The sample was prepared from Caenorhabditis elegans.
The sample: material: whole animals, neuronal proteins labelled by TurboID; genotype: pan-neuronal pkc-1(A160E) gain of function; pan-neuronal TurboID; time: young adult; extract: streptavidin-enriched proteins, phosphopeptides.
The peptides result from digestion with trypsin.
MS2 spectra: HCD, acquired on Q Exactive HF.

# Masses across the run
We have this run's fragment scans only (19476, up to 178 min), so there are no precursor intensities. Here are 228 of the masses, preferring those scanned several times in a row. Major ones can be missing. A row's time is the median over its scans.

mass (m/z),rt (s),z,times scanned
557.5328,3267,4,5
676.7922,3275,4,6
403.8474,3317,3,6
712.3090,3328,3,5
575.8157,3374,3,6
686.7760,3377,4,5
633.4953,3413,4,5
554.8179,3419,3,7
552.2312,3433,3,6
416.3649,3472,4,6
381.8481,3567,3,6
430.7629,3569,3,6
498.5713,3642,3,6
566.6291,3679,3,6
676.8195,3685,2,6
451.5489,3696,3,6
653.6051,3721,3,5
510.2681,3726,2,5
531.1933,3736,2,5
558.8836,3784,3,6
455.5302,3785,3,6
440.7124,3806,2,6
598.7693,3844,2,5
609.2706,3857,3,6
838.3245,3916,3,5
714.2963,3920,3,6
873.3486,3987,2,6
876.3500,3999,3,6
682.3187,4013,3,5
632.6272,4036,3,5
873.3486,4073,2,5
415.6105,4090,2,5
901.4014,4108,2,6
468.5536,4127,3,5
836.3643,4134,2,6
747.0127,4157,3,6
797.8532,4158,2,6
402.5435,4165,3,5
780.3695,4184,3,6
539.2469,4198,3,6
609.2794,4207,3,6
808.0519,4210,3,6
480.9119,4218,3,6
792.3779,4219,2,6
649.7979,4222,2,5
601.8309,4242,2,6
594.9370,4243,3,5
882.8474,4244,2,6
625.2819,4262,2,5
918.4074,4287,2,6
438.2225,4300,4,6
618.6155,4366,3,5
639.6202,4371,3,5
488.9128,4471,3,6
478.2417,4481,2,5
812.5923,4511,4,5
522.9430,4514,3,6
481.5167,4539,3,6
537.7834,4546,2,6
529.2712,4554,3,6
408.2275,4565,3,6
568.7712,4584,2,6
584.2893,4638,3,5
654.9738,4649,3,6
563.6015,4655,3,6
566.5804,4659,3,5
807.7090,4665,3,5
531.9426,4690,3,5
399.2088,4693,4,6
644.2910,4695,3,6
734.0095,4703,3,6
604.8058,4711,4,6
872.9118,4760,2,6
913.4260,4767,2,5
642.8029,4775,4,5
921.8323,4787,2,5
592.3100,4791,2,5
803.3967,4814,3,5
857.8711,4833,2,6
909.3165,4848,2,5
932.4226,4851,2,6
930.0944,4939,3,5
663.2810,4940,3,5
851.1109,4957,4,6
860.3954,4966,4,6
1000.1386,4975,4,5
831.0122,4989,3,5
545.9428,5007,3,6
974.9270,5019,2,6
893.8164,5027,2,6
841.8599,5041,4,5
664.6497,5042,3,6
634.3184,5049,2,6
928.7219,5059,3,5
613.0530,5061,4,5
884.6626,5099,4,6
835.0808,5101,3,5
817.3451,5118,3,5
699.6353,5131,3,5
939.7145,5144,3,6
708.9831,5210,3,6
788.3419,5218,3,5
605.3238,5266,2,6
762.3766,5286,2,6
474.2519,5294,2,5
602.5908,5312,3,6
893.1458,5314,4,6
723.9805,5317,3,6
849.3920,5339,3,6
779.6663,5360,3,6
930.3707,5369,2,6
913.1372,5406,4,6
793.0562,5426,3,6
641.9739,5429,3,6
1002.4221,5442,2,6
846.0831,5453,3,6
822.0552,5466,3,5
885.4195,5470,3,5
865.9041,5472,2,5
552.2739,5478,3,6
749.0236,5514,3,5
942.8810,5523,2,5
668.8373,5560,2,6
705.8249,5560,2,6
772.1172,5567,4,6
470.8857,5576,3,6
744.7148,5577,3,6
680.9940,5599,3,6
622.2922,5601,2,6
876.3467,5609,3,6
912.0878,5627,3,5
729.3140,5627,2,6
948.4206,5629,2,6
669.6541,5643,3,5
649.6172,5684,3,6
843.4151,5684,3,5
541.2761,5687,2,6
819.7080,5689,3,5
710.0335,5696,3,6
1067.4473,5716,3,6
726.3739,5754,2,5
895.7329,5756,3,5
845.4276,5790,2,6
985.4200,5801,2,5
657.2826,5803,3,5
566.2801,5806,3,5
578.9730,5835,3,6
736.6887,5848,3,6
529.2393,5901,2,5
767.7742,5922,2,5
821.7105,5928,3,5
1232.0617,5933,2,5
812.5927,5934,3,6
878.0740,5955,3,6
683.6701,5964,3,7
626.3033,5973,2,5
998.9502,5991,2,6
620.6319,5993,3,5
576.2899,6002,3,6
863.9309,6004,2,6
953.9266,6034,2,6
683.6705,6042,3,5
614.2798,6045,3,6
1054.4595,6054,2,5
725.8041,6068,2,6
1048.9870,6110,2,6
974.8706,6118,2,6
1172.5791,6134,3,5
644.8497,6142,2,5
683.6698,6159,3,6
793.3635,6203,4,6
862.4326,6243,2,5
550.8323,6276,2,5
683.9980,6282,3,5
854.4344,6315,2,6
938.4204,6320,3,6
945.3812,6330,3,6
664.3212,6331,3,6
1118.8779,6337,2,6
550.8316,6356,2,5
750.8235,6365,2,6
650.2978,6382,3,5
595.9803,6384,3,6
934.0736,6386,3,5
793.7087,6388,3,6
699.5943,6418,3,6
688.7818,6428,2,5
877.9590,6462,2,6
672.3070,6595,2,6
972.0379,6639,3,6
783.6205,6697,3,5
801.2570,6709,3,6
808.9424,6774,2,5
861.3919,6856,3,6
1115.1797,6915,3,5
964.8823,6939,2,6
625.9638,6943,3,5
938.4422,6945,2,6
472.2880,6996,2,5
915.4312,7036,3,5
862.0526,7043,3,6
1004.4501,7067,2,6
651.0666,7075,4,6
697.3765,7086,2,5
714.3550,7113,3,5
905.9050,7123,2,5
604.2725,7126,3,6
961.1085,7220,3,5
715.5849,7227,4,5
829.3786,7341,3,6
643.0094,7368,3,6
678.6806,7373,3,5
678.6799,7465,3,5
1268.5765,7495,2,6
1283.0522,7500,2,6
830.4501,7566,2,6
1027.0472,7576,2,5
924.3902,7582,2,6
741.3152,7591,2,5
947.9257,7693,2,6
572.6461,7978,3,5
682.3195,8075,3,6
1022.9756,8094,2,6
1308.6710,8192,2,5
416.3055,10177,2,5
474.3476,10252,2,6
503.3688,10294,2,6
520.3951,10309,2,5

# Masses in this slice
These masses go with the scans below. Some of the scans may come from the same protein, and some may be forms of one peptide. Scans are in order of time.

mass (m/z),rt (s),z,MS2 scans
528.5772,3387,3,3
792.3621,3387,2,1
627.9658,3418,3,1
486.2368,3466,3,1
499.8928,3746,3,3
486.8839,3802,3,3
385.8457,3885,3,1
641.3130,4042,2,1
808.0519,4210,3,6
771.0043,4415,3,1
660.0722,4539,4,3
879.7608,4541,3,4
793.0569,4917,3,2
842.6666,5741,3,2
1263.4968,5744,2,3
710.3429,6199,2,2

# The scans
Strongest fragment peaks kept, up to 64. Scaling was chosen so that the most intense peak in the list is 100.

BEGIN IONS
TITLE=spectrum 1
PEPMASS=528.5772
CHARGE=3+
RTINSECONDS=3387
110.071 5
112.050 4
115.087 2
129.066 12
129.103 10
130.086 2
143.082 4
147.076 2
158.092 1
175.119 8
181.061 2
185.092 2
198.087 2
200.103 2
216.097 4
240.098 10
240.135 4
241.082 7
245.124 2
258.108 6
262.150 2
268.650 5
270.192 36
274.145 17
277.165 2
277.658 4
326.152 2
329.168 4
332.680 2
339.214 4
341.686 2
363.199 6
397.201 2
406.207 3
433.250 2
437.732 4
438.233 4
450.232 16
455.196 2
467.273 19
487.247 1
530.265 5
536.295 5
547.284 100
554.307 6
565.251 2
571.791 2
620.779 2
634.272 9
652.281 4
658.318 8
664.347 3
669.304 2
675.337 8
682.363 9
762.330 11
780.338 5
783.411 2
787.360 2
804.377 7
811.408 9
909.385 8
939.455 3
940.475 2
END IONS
Call: RLS[+79.9663]QSQEQPSTSR
Probability: 99%
Source protein: Poly(A) RNA polymerase gld-4 (gld-4, G5EFL0)
Annotated peaks: y(5) = 547.284, b(2) = 270.192, b(4)-H3PO4 = 467.273, y(5)^2 = 274.145, y(4) = 450.232, b(6)-H2O = 762.330, QE-H2O internal = 240.098, b(6)-H3PO4 = 682.363, b(7)-H3PO4 = 811.408, b(5)-H2O = 634.272, y(1) = 175.119, y(6) = 675.337, b(7) = 909.385, y(6)-NH3 = 658.318, y(7) = 804.377, b(5)-H3PO4 = 554.307, QE internal = 258.108, y(3) = 363.199, b(6) = 780.338, b(3)-H3PO4 = 339.214, b(5) = 652.281, b(5)-H3PO4^2 = 277.658, QS internal = 216.097, y(6)-H2O^2 = 329.168, b(7)-H3PO4^2 = 406.207, b(8)-H3PO4 = 939.455, y(2) = 262.150, QS-H2O internal = 198.087, b(7)^2 = 455.196, y(7)-NH3 = 787.360, b(6)-H3PO4^2 = 341.686, PS internal = 185.092, y(2)-NH3 = 245.124, b(4) = 565.251, y(1)-NH3 = 158.092

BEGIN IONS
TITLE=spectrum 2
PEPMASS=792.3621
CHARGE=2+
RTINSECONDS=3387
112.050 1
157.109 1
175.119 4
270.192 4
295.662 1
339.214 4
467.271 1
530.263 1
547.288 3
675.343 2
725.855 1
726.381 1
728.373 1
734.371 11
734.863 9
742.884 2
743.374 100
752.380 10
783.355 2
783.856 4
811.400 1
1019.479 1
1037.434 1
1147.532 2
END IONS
The same neutral mass as scan 1, in a different charge state and at about the same time. Recurring here: scan 1's b(2), y(1), y(5) and y(6).
Call: RLS[+79.9663]QSQEQPSTSR
Probability: 99%
Source protein: Poly(A) RNA polymerase gld-4 (gld-4, G5EFL0)
Annotated peaks: precursor-H3PO4^2 = 743.374, b(3)-H3PO4 = 339.214, y(1) = 175.119, precursor-NH3^2 = 783.856, b(2) = 270.192, y(5) = 547.288, precursor-H2O^2 = 783.355, y(6) = 675.343, y(10) = 1147.532, b(8) = 1037.434, y(9) = 1019.479, y(1)-H2O = 157.109, y(5)-NH3 = 530.263, b(4)-H3PO4 = 467.271, b(7)-H3PO4 = 811.400

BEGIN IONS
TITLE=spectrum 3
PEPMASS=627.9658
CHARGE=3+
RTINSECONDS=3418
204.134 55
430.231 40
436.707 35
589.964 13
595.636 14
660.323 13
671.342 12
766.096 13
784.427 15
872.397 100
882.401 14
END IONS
Call: no reliable match

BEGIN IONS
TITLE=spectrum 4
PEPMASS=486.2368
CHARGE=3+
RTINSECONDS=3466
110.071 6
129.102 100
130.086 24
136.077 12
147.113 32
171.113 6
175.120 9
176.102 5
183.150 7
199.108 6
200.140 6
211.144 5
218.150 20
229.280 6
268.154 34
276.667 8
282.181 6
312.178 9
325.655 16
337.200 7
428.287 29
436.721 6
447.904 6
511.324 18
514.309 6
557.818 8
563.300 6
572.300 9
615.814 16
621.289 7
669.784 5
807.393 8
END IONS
Call: KSPRT[+79.9663]PTT[+79.9663]PLAK
Probability: 95%
Source protein: Phosphotransferase (hxk-2, Q9XU15)
Annotated peaks: y(1)-H2O = 129.102, y(1) = 147.113, y(4) = 428.287, y(1)-NH3 = 130.086, y(2) = 218.150, y(5)-H3PO4 = 511.324, y(11)-H3PO4^2 = 615.814, b(5)^2 = 325.655, y(10)-H3PO4^2 = 572.300, b(5)-H3PO4^2 = 276.667, PL-CO internal = 183.150, y(10)^2 = 621.289, PLA internal = 282.181, y(2)-H2O = 200.140, b(2)-NH3 = 199.108, PL internal = 211.144

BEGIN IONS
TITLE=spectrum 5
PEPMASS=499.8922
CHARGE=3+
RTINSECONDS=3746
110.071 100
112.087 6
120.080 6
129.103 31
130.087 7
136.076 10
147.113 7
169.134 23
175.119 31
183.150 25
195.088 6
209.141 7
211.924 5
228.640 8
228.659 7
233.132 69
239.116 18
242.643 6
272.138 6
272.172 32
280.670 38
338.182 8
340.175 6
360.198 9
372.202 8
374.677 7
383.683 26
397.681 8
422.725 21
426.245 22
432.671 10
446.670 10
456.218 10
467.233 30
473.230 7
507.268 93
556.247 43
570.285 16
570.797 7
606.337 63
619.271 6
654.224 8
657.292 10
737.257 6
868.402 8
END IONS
Call: RNS[+79.9663]TDTHVFANR
Probability: 80%
Next best: RNST[+79.9663]DTHVFANR, 15%
These differ only in where the modification sits.
Source protein: Putative serine/threonine-protein kinase C01C4.3 (C01C4.3, Q11090)
Annotated peaks under the best match: H immonium = 110.071, y(4) = 507.268, y(5) = 606.337, b(5)-H3PO4 = 556.247, y(1) = 175.119, precursor-H3PO4^3 = 467.233, y(7)^2 = 422.725, TH internal = 239.116, b(7)^2 = 446.670, b(6)-H3PO4 = 657.292, y(3) = 360.198, y(6)^2 = 372.202, THV internal = 338.182, b(5) = 654.224, b(7)-H3PO4^2 = 397.681, F immonium = 120.080, R-NH3 immonium = 112.087, b(3)-H3PO4 = 340.175, b(6)-H2O = 737.257, y(2)-NH3 = 272.138

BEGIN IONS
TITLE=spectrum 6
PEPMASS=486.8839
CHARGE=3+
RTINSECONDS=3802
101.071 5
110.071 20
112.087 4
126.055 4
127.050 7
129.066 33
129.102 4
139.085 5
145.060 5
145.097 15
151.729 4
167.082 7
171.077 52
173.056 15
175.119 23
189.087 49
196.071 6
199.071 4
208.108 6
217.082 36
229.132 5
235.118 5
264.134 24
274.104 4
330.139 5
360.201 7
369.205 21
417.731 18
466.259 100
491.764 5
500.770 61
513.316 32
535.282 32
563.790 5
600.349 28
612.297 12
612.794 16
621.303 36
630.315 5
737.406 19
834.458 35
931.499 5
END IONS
Call: TDGSS[+79.9663]PPHSPQLR
Probability: 95%
Source protein: Phosphofurin acidic cluster sorting protein 2 (pacs-1, Q95QA3)
Annotated peaks: y(8)^2 = 466.259, y(9)-H3PO4^2 = 500.770, a(2) = 189.087, b(2) = 217.082, y(7) = 834.458, y(4) = 513.316, y(5) = 600.349, y(1) = 175.119, y(6)^2 = 369.205, H immonium = 110.071, y(6) = 737.406, y(7)^2 = 417.731, DG internal = 173.056, GS-H2O internal = 127.050, y(6)-H2O^2 = 360.201, GS internal = 145.060, y(12)-H3PO4^2 = 630.315, Q immonium = 101.071, PH internal = 235.118, b(3) = 274.104, b(2)-H2O = 199.071, R-NH3 immonium = 112.087

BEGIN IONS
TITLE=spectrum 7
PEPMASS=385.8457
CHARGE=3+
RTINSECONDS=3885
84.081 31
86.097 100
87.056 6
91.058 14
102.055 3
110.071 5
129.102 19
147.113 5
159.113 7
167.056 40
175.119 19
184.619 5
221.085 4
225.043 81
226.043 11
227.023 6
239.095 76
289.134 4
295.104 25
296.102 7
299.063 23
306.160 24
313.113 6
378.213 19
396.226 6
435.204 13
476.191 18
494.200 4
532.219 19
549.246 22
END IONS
Call: KS[+79.9663]PTLNEMR
Probability: 98%
Source protein: ENTH domain-containing protein (epn-1, Q9BI71)
Annotated peaks: L/I immonium = 86.097, b(4)-NH3^2 = 239.095, K-NH3 immonium = 84.081, y(2) = 306.160, y(4) = 549.246, y(4)-NH3 = 532.219, y(1) = 175.119, b(4)-H2O = 476.191, y(3) = 435.204, b(2) = 296.102, b(4)-H3PO4 = 396.226, N immonium = 87.056, b(4) = 494.200, y(2)-NH3 = 289.134, E immonium = 102.055

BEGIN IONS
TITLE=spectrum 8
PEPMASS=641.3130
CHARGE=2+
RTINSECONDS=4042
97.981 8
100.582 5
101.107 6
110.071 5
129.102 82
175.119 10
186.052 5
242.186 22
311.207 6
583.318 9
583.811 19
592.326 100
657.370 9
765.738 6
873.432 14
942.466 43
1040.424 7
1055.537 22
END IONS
Call: KIS[+79.9663]SETGNLPR
Probability: 95%
Source protein: Tubulin--tyrosine ligase-like protein 12 (ttll-12, Q09512)
Annotated peaks: precursor-H3PO4^2 = 592.326, y(9)-H3PO4 = 942.466, y(10)-H3PO4 = 1055.537, b(2) = 242.186, y(8) = 873.432, y(1) = 175.119, y(6) = 657.370, y(9) = 1040.424, a(1) = 101.107, b(3)-H3PO4 = 311.207

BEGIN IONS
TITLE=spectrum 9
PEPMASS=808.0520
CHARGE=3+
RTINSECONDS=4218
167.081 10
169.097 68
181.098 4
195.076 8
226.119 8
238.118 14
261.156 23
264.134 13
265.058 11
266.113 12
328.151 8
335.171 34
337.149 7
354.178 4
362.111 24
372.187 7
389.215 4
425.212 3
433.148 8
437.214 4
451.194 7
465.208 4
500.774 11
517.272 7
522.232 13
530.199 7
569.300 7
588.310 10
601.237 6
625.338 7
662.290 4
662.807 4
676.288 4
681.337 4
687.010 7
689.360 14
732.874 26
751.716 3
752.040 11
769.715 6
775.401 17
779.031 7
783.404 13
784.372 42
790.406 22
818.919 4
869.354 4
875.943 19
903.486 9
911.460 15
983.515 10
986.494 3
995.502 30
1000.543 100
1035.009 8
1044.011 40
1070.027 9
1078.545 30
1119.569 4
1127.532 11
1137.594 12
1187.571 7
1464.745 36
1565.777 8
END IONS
Call: APPS[+79.9663]PAANATPTEHPLTTAQQNK
Probability: 99%
Source protein: Probable ATP-citrate synthase (acly-1, P53585)
Annotated peaks: y(9) = 1000.543, b(2) = 169.097, y(22)^3 = 784.372, y(13) = 1464.745, b(4)-H3PO4 = 335.171, y(21)-H3PO4^2 = 1078.545, y(19)^2 = 995.502, y(13)^2 = 732.874, PPS[+79.9663] internal = 362.111, y(2) = 261.156, y(7) = 790.406, y(16)^2 = 875.943, precursor-H3PO4^3 = 775.401, y(17)^2 = 911.460, y(6) = 689.360, y(14)^2 = 783.404, y(10) = 1137.594, y(21)^2 = 1127.532, y(9)^2 = 500.774, PS[+79.9663] internal = 265.058, y(5) = 588.310, y(9)-NH3 = 983.515, y(8) = 903.486, y(14) = 1565.777, PTE internal = 328.151, b(4) = 433.148, y(4) = 517.272, b(5) = 530.199, y(3)-NH3 = 372.187, b(13)-H3PO4 = 1187.571, y(10)^2 = 569.300, b(6) = 601.237, PTEH internal = 465.208, y(15)^2 = 818.919, y(3) = 389.215, PAAN internal = 354.178, PAANA internal = 425.212, y(19)-H2O^2 = 986.494

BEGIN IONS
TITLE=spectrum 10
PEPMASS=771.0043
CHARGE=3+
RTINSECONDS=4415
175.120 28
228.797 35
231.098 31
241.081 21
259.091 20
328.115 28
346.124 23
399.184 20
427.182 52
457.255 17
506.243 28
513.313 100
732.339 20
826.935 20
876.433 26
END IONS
Call: EESVISKTDGSS[+79.9663]PPHS[+79.9663]PQLR
Probability: 65%
Next best: EESVISKTDGS[+79.9663]SPPHS[+79.9663]PQLR, 15%; EESVISKT[+79.9663]DGSSPPHS[+79.9663]PQLR, 5%
These differ only in where the modification sits.
Source protein: Phosphofurin acidic cluster sorting protein 2 (pacs-1, Q95QA3)
Annotated peaks under the best match: y(4) = 513.313, b(4)-H2O = 427.182, a(2) = 231.098, y(8)^2 = 506.243, y(1) = 175.120, b(3)-H2O = 328.115, b(3) = 346.124, b(2)-H2O = 241.081, b(2) = 259.091, y(8)-H3PO4^2 = 457.255

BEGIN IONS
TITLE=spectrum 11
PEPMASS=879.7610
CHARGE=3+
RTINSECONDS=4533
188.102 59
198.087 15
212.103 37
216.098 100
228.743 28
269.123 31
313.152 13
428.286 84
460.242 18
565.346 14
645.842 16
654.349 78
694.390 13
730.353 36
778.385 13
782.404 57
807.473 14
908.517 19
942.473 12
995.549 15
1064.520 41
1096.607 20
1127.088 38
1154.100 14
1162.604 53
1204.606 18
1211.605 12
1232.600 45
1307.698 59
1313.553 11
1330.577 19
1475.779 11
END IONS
Call: NTAGTERPPAS[+79.9663]PAPNTSTIEHPLAK
Probability: 98%
Source protein: a variant or close relative of Probable ATP-citrate synthase (acly-1, P53585)
Annotated peaks: b(2) = 216.098, y(4) = 428.286, y(12)^2 = 654.349, y(12) = 1307.698, a(2) = 188.102, y(23)-H3PO4^2 = 1162.604, b(13)-H3PO4 = 1232.600, b(11)-H3PO4 = 1064.520, y(22)-H3PO4^2 = 1127.088, PN internal = 212.103, b(7) = 730.353, b(3)-H2O = 269.123, y(10) = 1096.607, y(8) = 908.517, b(13) = 1330.577, y(12)-NH3^2 = 645.842, y(9) = 995.549, b(2)-H2O = 198.087, y(7) = 807.473, y(5) = 565.346, y(6) = 694.390, PNT internal = 313.152, y(23)^2 = 1211.605, y(14) = 1475.779, b(13)-NH3 = 1313.553

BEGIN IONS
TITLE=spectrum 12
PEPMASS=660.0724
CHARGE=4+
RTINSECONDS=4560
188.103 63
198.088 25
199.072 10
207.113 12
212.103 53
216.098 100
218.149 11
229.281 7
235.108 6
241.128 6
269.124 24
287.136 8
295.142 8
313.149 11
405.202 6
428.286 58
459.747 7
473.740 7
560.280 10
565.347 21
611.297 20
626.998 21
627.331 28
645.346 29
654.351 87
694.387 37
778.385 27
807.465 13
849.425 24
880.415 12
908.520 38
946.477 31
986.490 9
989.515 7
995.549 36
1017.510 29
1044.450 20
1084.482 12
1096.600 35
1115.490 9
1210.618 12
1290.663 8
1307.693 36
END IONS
Same neutral mass as scan 11, in a different charge state and at about the same time. Shared peaks include scan 11's y(5), y(6), y(7), y(8), y(9), y(10), y(12) and y(12)^2.
Call: NTAGTERPPAS[+79.9663]PAPNTSTIEHPLAK
Probability: 80%
Next best: NTAGT[+79.9663]ERPPASPAPNTSTIEHPLAK, 10%
These differ only in where the modification sits.
Source protein: a variant or close relative of Probable ATP-citrate synthase (acly-1, P53585)
Annotated peaks under the best match: b(2) = 216.098, y(12)^2 = 654.351, a(2) = 188.103, y(4) = 428.286, PN internal = 212.103, y(8) = 908.520, y(6) = 694.387, y(12) = 1307.693, y(9) = 995.549, y(10) = 1096.600, y(12)-H2O^2 = 645.346, b(2)-H2O = 198.088, b(3)-H2O = 269.124, y(5) = 565.347, y(7) = 807.465, PNT internal = 313.149, y(2) = 218.149, b(2)-NH3 = 199.072, b(3) = 287.136, PNT-H2O internal = 295.142, y(12)-NH3 = 1290.663, b(8)-H2O^2 = 405.202

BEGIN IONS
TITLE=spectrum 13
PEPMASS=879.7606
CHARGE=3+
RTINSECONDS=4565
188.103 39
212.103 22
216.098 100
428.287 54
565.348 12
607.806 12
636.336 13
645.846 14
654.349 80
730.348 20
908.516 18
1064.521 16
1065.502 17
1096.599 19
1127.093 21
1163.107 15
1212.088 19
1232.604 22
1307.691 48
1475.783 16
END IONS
The same precursor as scan 11. The peaks in common include scan 11's b(7), y(4), y(5), y(8), y(10), y(12), y(12)^2 and y(14).
Call: NTAGTERPPAS[+79.9663]PAPNTSTIEHPLAK
Probability: 90%
Source protein: a variant or close relative of Probable ATP-citrate synthase (acly-1, P53585)
Annotated peaks: b(2) = 216.098, y(12)^2 = 654.349, y(4) = 428.287, y(12) = 1307.691, a(2) = 188.103, PN internal = 212.103, b(13)-H3PO4 = 1232.604, y(22)-H3PO4^2 = 1127.093, b(7) = 730.348, y(10) = 1096.599, y(8) = 908.516, b(11)-H3PO4 = 1064.521, y(14) = 1475.783, y(5) = 565.348

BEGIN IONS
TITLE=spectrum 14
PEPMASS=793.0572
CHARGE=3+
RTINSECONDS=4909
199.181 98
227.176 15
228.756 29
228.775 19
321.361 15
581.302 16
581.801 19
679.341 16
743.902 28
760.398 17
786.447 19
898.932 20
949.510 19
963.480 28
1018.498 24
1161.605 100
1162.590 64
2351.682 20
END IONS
Call: LIQKDS[+79.9663]IGSGHPDYSVQTPVR
Probability: 55%
Next best: LIQKDSIGS[+79.9663]GHPDYSVQTPVR, 35%
These differ only in where the modification sits.
Source protein: Phosphofurin acidic cluster sorting protein 2 (pacs-1, Q95QA3)
Annotated peaks under the best match: y(10) = 1161.605, a(2) = 199.181, y(17)-H3PO4^2 = 898.932, y(8) = 949.510, y(10)^2 iso1 = 581.801, y(7) = 786.447, precursor-H3PO4^3 = 760.398, y(10)^2 = 581.302, b(2) = 227.176

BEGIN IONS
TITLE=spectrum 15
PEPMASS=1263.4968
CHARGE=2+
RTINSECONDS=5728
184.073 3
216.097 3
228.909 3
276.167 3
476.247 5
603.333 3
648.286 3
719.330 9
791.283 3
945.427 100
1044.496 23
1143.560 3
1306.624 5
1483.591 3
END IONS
Call: SQFS[+79.9663]DDETDDYVVPEAGDAETR
Probability: 50%
Next best: SQFSDDET[+79.9663]DDYVVPEAGDAETR, 30%
These differ only in where the modification sits.
Source protein: Acidic leucine-rich nuclear phosphoprotein 32-related protein 2 (T19H12.2, O01615)
Annotated peaks under the best match: y(9) = 945.427, y(10) = 1044.496, y(7) = 719.330, y(12) = 1306.624, y(4) = 476.247, b(13)-H3PO4 = 1483.591, y(2) = 276.167, b(2) = 216.097, y(11) = 1143.560, y(6) = 648.286, b(7)-H3PO4 = 791.283

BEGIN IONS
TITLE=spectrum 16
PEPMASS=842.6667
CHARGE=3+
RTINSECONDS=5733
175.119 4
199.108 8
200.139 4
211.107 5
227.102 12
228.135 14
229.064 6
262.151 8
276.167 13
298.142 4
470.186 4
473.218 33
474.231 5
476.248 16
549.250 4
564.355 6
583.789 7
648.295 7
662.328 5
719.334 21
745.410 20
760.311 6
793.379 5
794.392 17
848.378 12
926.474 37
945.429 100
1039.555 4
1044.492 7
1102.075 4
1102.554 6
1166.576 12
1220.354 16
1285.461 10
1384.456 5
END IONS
Call: S[+79.9663]QFSDDETDDYVVPEAGDAETR
Probability: 45%
Next best: SQFS[+79.9663]DDETDDYVVPEAGDAETR, 25%; SQFSDDET[+79.9663]DDYVVPEAGDAETR, 10%; SQFSDDETDDY[+79.9663]VVPEAGDAETR, 5%
These differ only in where the modification sits.
Source protein: Acidic leucine-rich nuclear phosphoprotein 32-related protein 2 (T19H12.2, O01615)
Annotated peaks under the best match: y(9) = 945.429, y(9)^2 = 473.218, y(7) = 719.334, b(10) = 1220.354, y(4) = 476.248, y(2) = 276.167, PE internal = 227.102, y(8) = 848.378, b(11)-H3PO4 = 1285.461, PE-CO internal = 199.108, y(6) = 648.295, y(10) = 1044.492, y(1) = 175.119, PEAGD internal = 470.186, PEA internal = 298.142

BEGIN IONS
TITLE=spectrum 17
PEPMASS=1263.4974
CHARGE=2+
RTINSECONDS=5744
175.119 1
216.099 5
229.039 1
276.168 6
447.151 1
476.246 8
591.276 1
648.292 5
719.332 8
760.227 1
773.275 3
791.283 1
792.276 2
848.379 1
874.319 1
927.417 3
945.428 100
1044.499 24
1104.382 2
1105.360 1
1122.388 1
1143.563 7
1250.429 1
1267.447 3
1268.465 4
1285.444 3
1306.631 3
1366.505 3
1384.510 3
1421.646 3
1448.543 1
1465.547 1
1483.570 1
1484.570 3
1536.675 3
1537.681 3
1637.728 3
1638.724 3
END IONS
Call: SQFS[+79.9663]DDETDDYVVPEAGDAETR
Probability: 90%
Next best: S[+79.9663]QFSDDETDDYVVPEAGDAETR, 5%
These differ only in where the modification sits.
Source protein: Acidic leucine-rich nuclear phosphoprotein 32-related protein 2 (T19H12.2, O01615)
Annotated peaks under the best match: y(9) = 945.428, y(10) = 1044.499, y(4) = 476.246, y(7) = 719.332, y(11) = 1143.563, y(2) = 276.168, y(6) = 648.292, b(2) = 216.099, b(12)-H3PO4 = 1384.510, y(15) iso1 = 1638.724, y(14) iso1 = 1537.681, y(14) = 1536.675, b(11)-H3PO4 = 1285.444, y(12) = 1306.631, y(13) = 1421.646, y(9)-H2O = 927.417, y(15) = 1637.728, b(6) = 760.227, b(7)-H3PO4 = 791.283, y(8) = 848.379, b(10)-H3PO4 = 1122.388, b(13)-H3PO4 = 1483.570, y(5) = 591.276, y(1) = 175.119

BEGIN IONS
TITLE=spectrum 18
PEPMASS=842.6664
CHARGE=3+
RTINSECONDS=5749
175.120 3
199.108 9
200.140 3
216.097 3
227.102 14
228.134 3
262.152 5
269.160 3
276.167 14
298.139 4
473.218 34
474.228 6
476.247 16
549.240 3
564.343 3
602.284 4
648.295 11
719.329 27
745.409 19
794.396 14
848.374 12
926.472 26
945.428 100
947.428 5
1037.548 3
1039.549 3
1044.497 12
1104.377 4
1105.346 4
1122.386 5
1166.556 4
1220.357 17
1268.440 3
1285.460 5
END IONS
The same neutral mass as scan 17, at another charge and at about the same time. Recurring here: scan 17's y(1), y(2), y(4), y(6), y(7), y(8), y(9) and y(10).
Call: SQFS[+79.9663]DDETDDYVVPEAGDAETR
Probability: 60%
Next best: SQFSDDET[+79.9663]DDYVVPEAGDAETR, 30%; S[+79.9663]QFSDDETDDYVVPEAGDAETR, 5%
These differ only in where the modification sits.
Source protein: Acidic leucine-rich nuclear phosphoprotein 32-related protein 2 (T19H12.2, O01615)
Annotated peaks under the best match: y(9) = 945.428, y(9)^2 = 473.218, y(7) = 719.329, b(10) = 1220.357, y(4) = 476.247, y(2) = 276.167, PE internal = 227.102, y(8) = 848.374, y(10) = 1044.497, y(6) = 648.295, PE-CO internal = 199.108, b(11)-H3PO4 = 1285.460, b(10)-H3PO4 = 1122.386, PEA internal = 298.139, b(9) = 1105.346, y(1) = 175.120, b(2) = 216.097

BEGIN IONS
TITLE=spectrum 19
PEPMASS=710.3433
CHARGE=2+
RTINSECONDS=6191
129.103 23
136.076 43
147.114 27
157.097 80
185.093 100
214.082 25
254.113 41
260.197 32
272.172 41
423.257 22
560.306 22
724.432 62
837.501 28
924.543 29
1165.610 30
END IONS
Call: SPS[+79.9663]SGSLSLTYLK
Probability: 75%
Next best: SPSS[+79.9663]GSLSLTYLK, 15%
These differ only in where the modification sits.
Source protein: Phosphofurin acidic cluster sorting protein 2 (pacs-1, Q95QA3)
Annotated peaks under the best match: b(2) = 185.093, a(2) = 157.097, y(6) = 724.432, Y immonium = 136.076, b(3)-H3PO4 = 254.113, y(2) = 260.197, y(8) = 924.543, y(7) = 837.501, y(1) = 147.114, y(1)-H2O = 129.103, y(3) = 423.257

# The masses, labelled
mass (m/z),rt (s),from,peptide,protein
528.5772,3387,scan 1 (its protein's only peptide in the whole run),RLS[+79.9663]QSQEQPSTSR,gld-4 (rests on one peptide)
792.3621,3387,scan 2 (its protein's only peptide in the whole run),RLS[+79.9663]QSQEQPSTSR,gld-4 (rests on one peptide)
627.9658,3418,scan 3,unlabelled,-
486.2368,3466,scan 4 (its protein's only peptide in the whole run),KSPRT[+79.9663]PTT[+79.9663]PLAK,hxk-2 (rests on one peptide)
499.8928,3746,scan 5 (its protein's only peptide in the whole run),RNS[+79.9663]TDTHVFANR (site uncertain),C01C4.3 (rests on one peptide)
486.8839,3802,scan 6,TDGSS[+79.9663]PPHSPQLR,pacs-1
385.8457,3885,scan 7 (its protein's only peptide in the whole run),KS[+79.9663]PTLNEMR,epn-1 (rests on one peptide)
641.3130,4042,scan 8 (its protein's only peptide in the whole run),KIS[+79.9663]SETGNLPR,ttll-12 (rests on one peptide)
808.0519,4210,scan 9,APPS[+79.9663]PAANATPTEHPLTTAQQNK,acly-1
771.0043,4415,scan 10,EESVISKTDGSS[+79.9663]PPHS[+79.9663]PQLR (site uncertain),pacs-1
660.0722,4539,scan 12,NTAGTERPPAS[+79.9663]PAPNTSTIEHPLAK (site uncertain),a variant or close relative of acly-1
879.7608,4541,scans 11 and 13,NTAGTERPPAS[+79.9663]PAPNTSTIEHPLAK,a variant or close relative of acly-1
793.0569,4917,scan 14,LIQKDS[+79.9663]IGSGHPDYSVQTPVR (site uncertain),pacs-1
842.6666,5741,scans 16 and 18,SQFS[+79.9663]DDETDDYVVPEAGDAETR (site uncertain),T19H12.2
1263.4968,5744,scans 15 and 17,SQFS[+79.9663]DDETDDYVVPEAGDAETR (site uncertain),T19H12.2
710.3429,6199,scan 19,SPS[+79.9663]SGSLSLTYLK (site uncertain),pacs-1

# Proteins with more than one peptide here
- Scans 6, 10, 14 and 19: 4 peptides of Phosphofurin acidic cluster sorting protein 2 (pacs-1, Q95QA3). These scans cover residues 338-358, 624-643 and 704-716 of its 803 residues.
- Scans 9, 11, 12 and 13: 2 peptides of Probable ATP-citrate synthase (acly-1, P53585) or of its close relatives.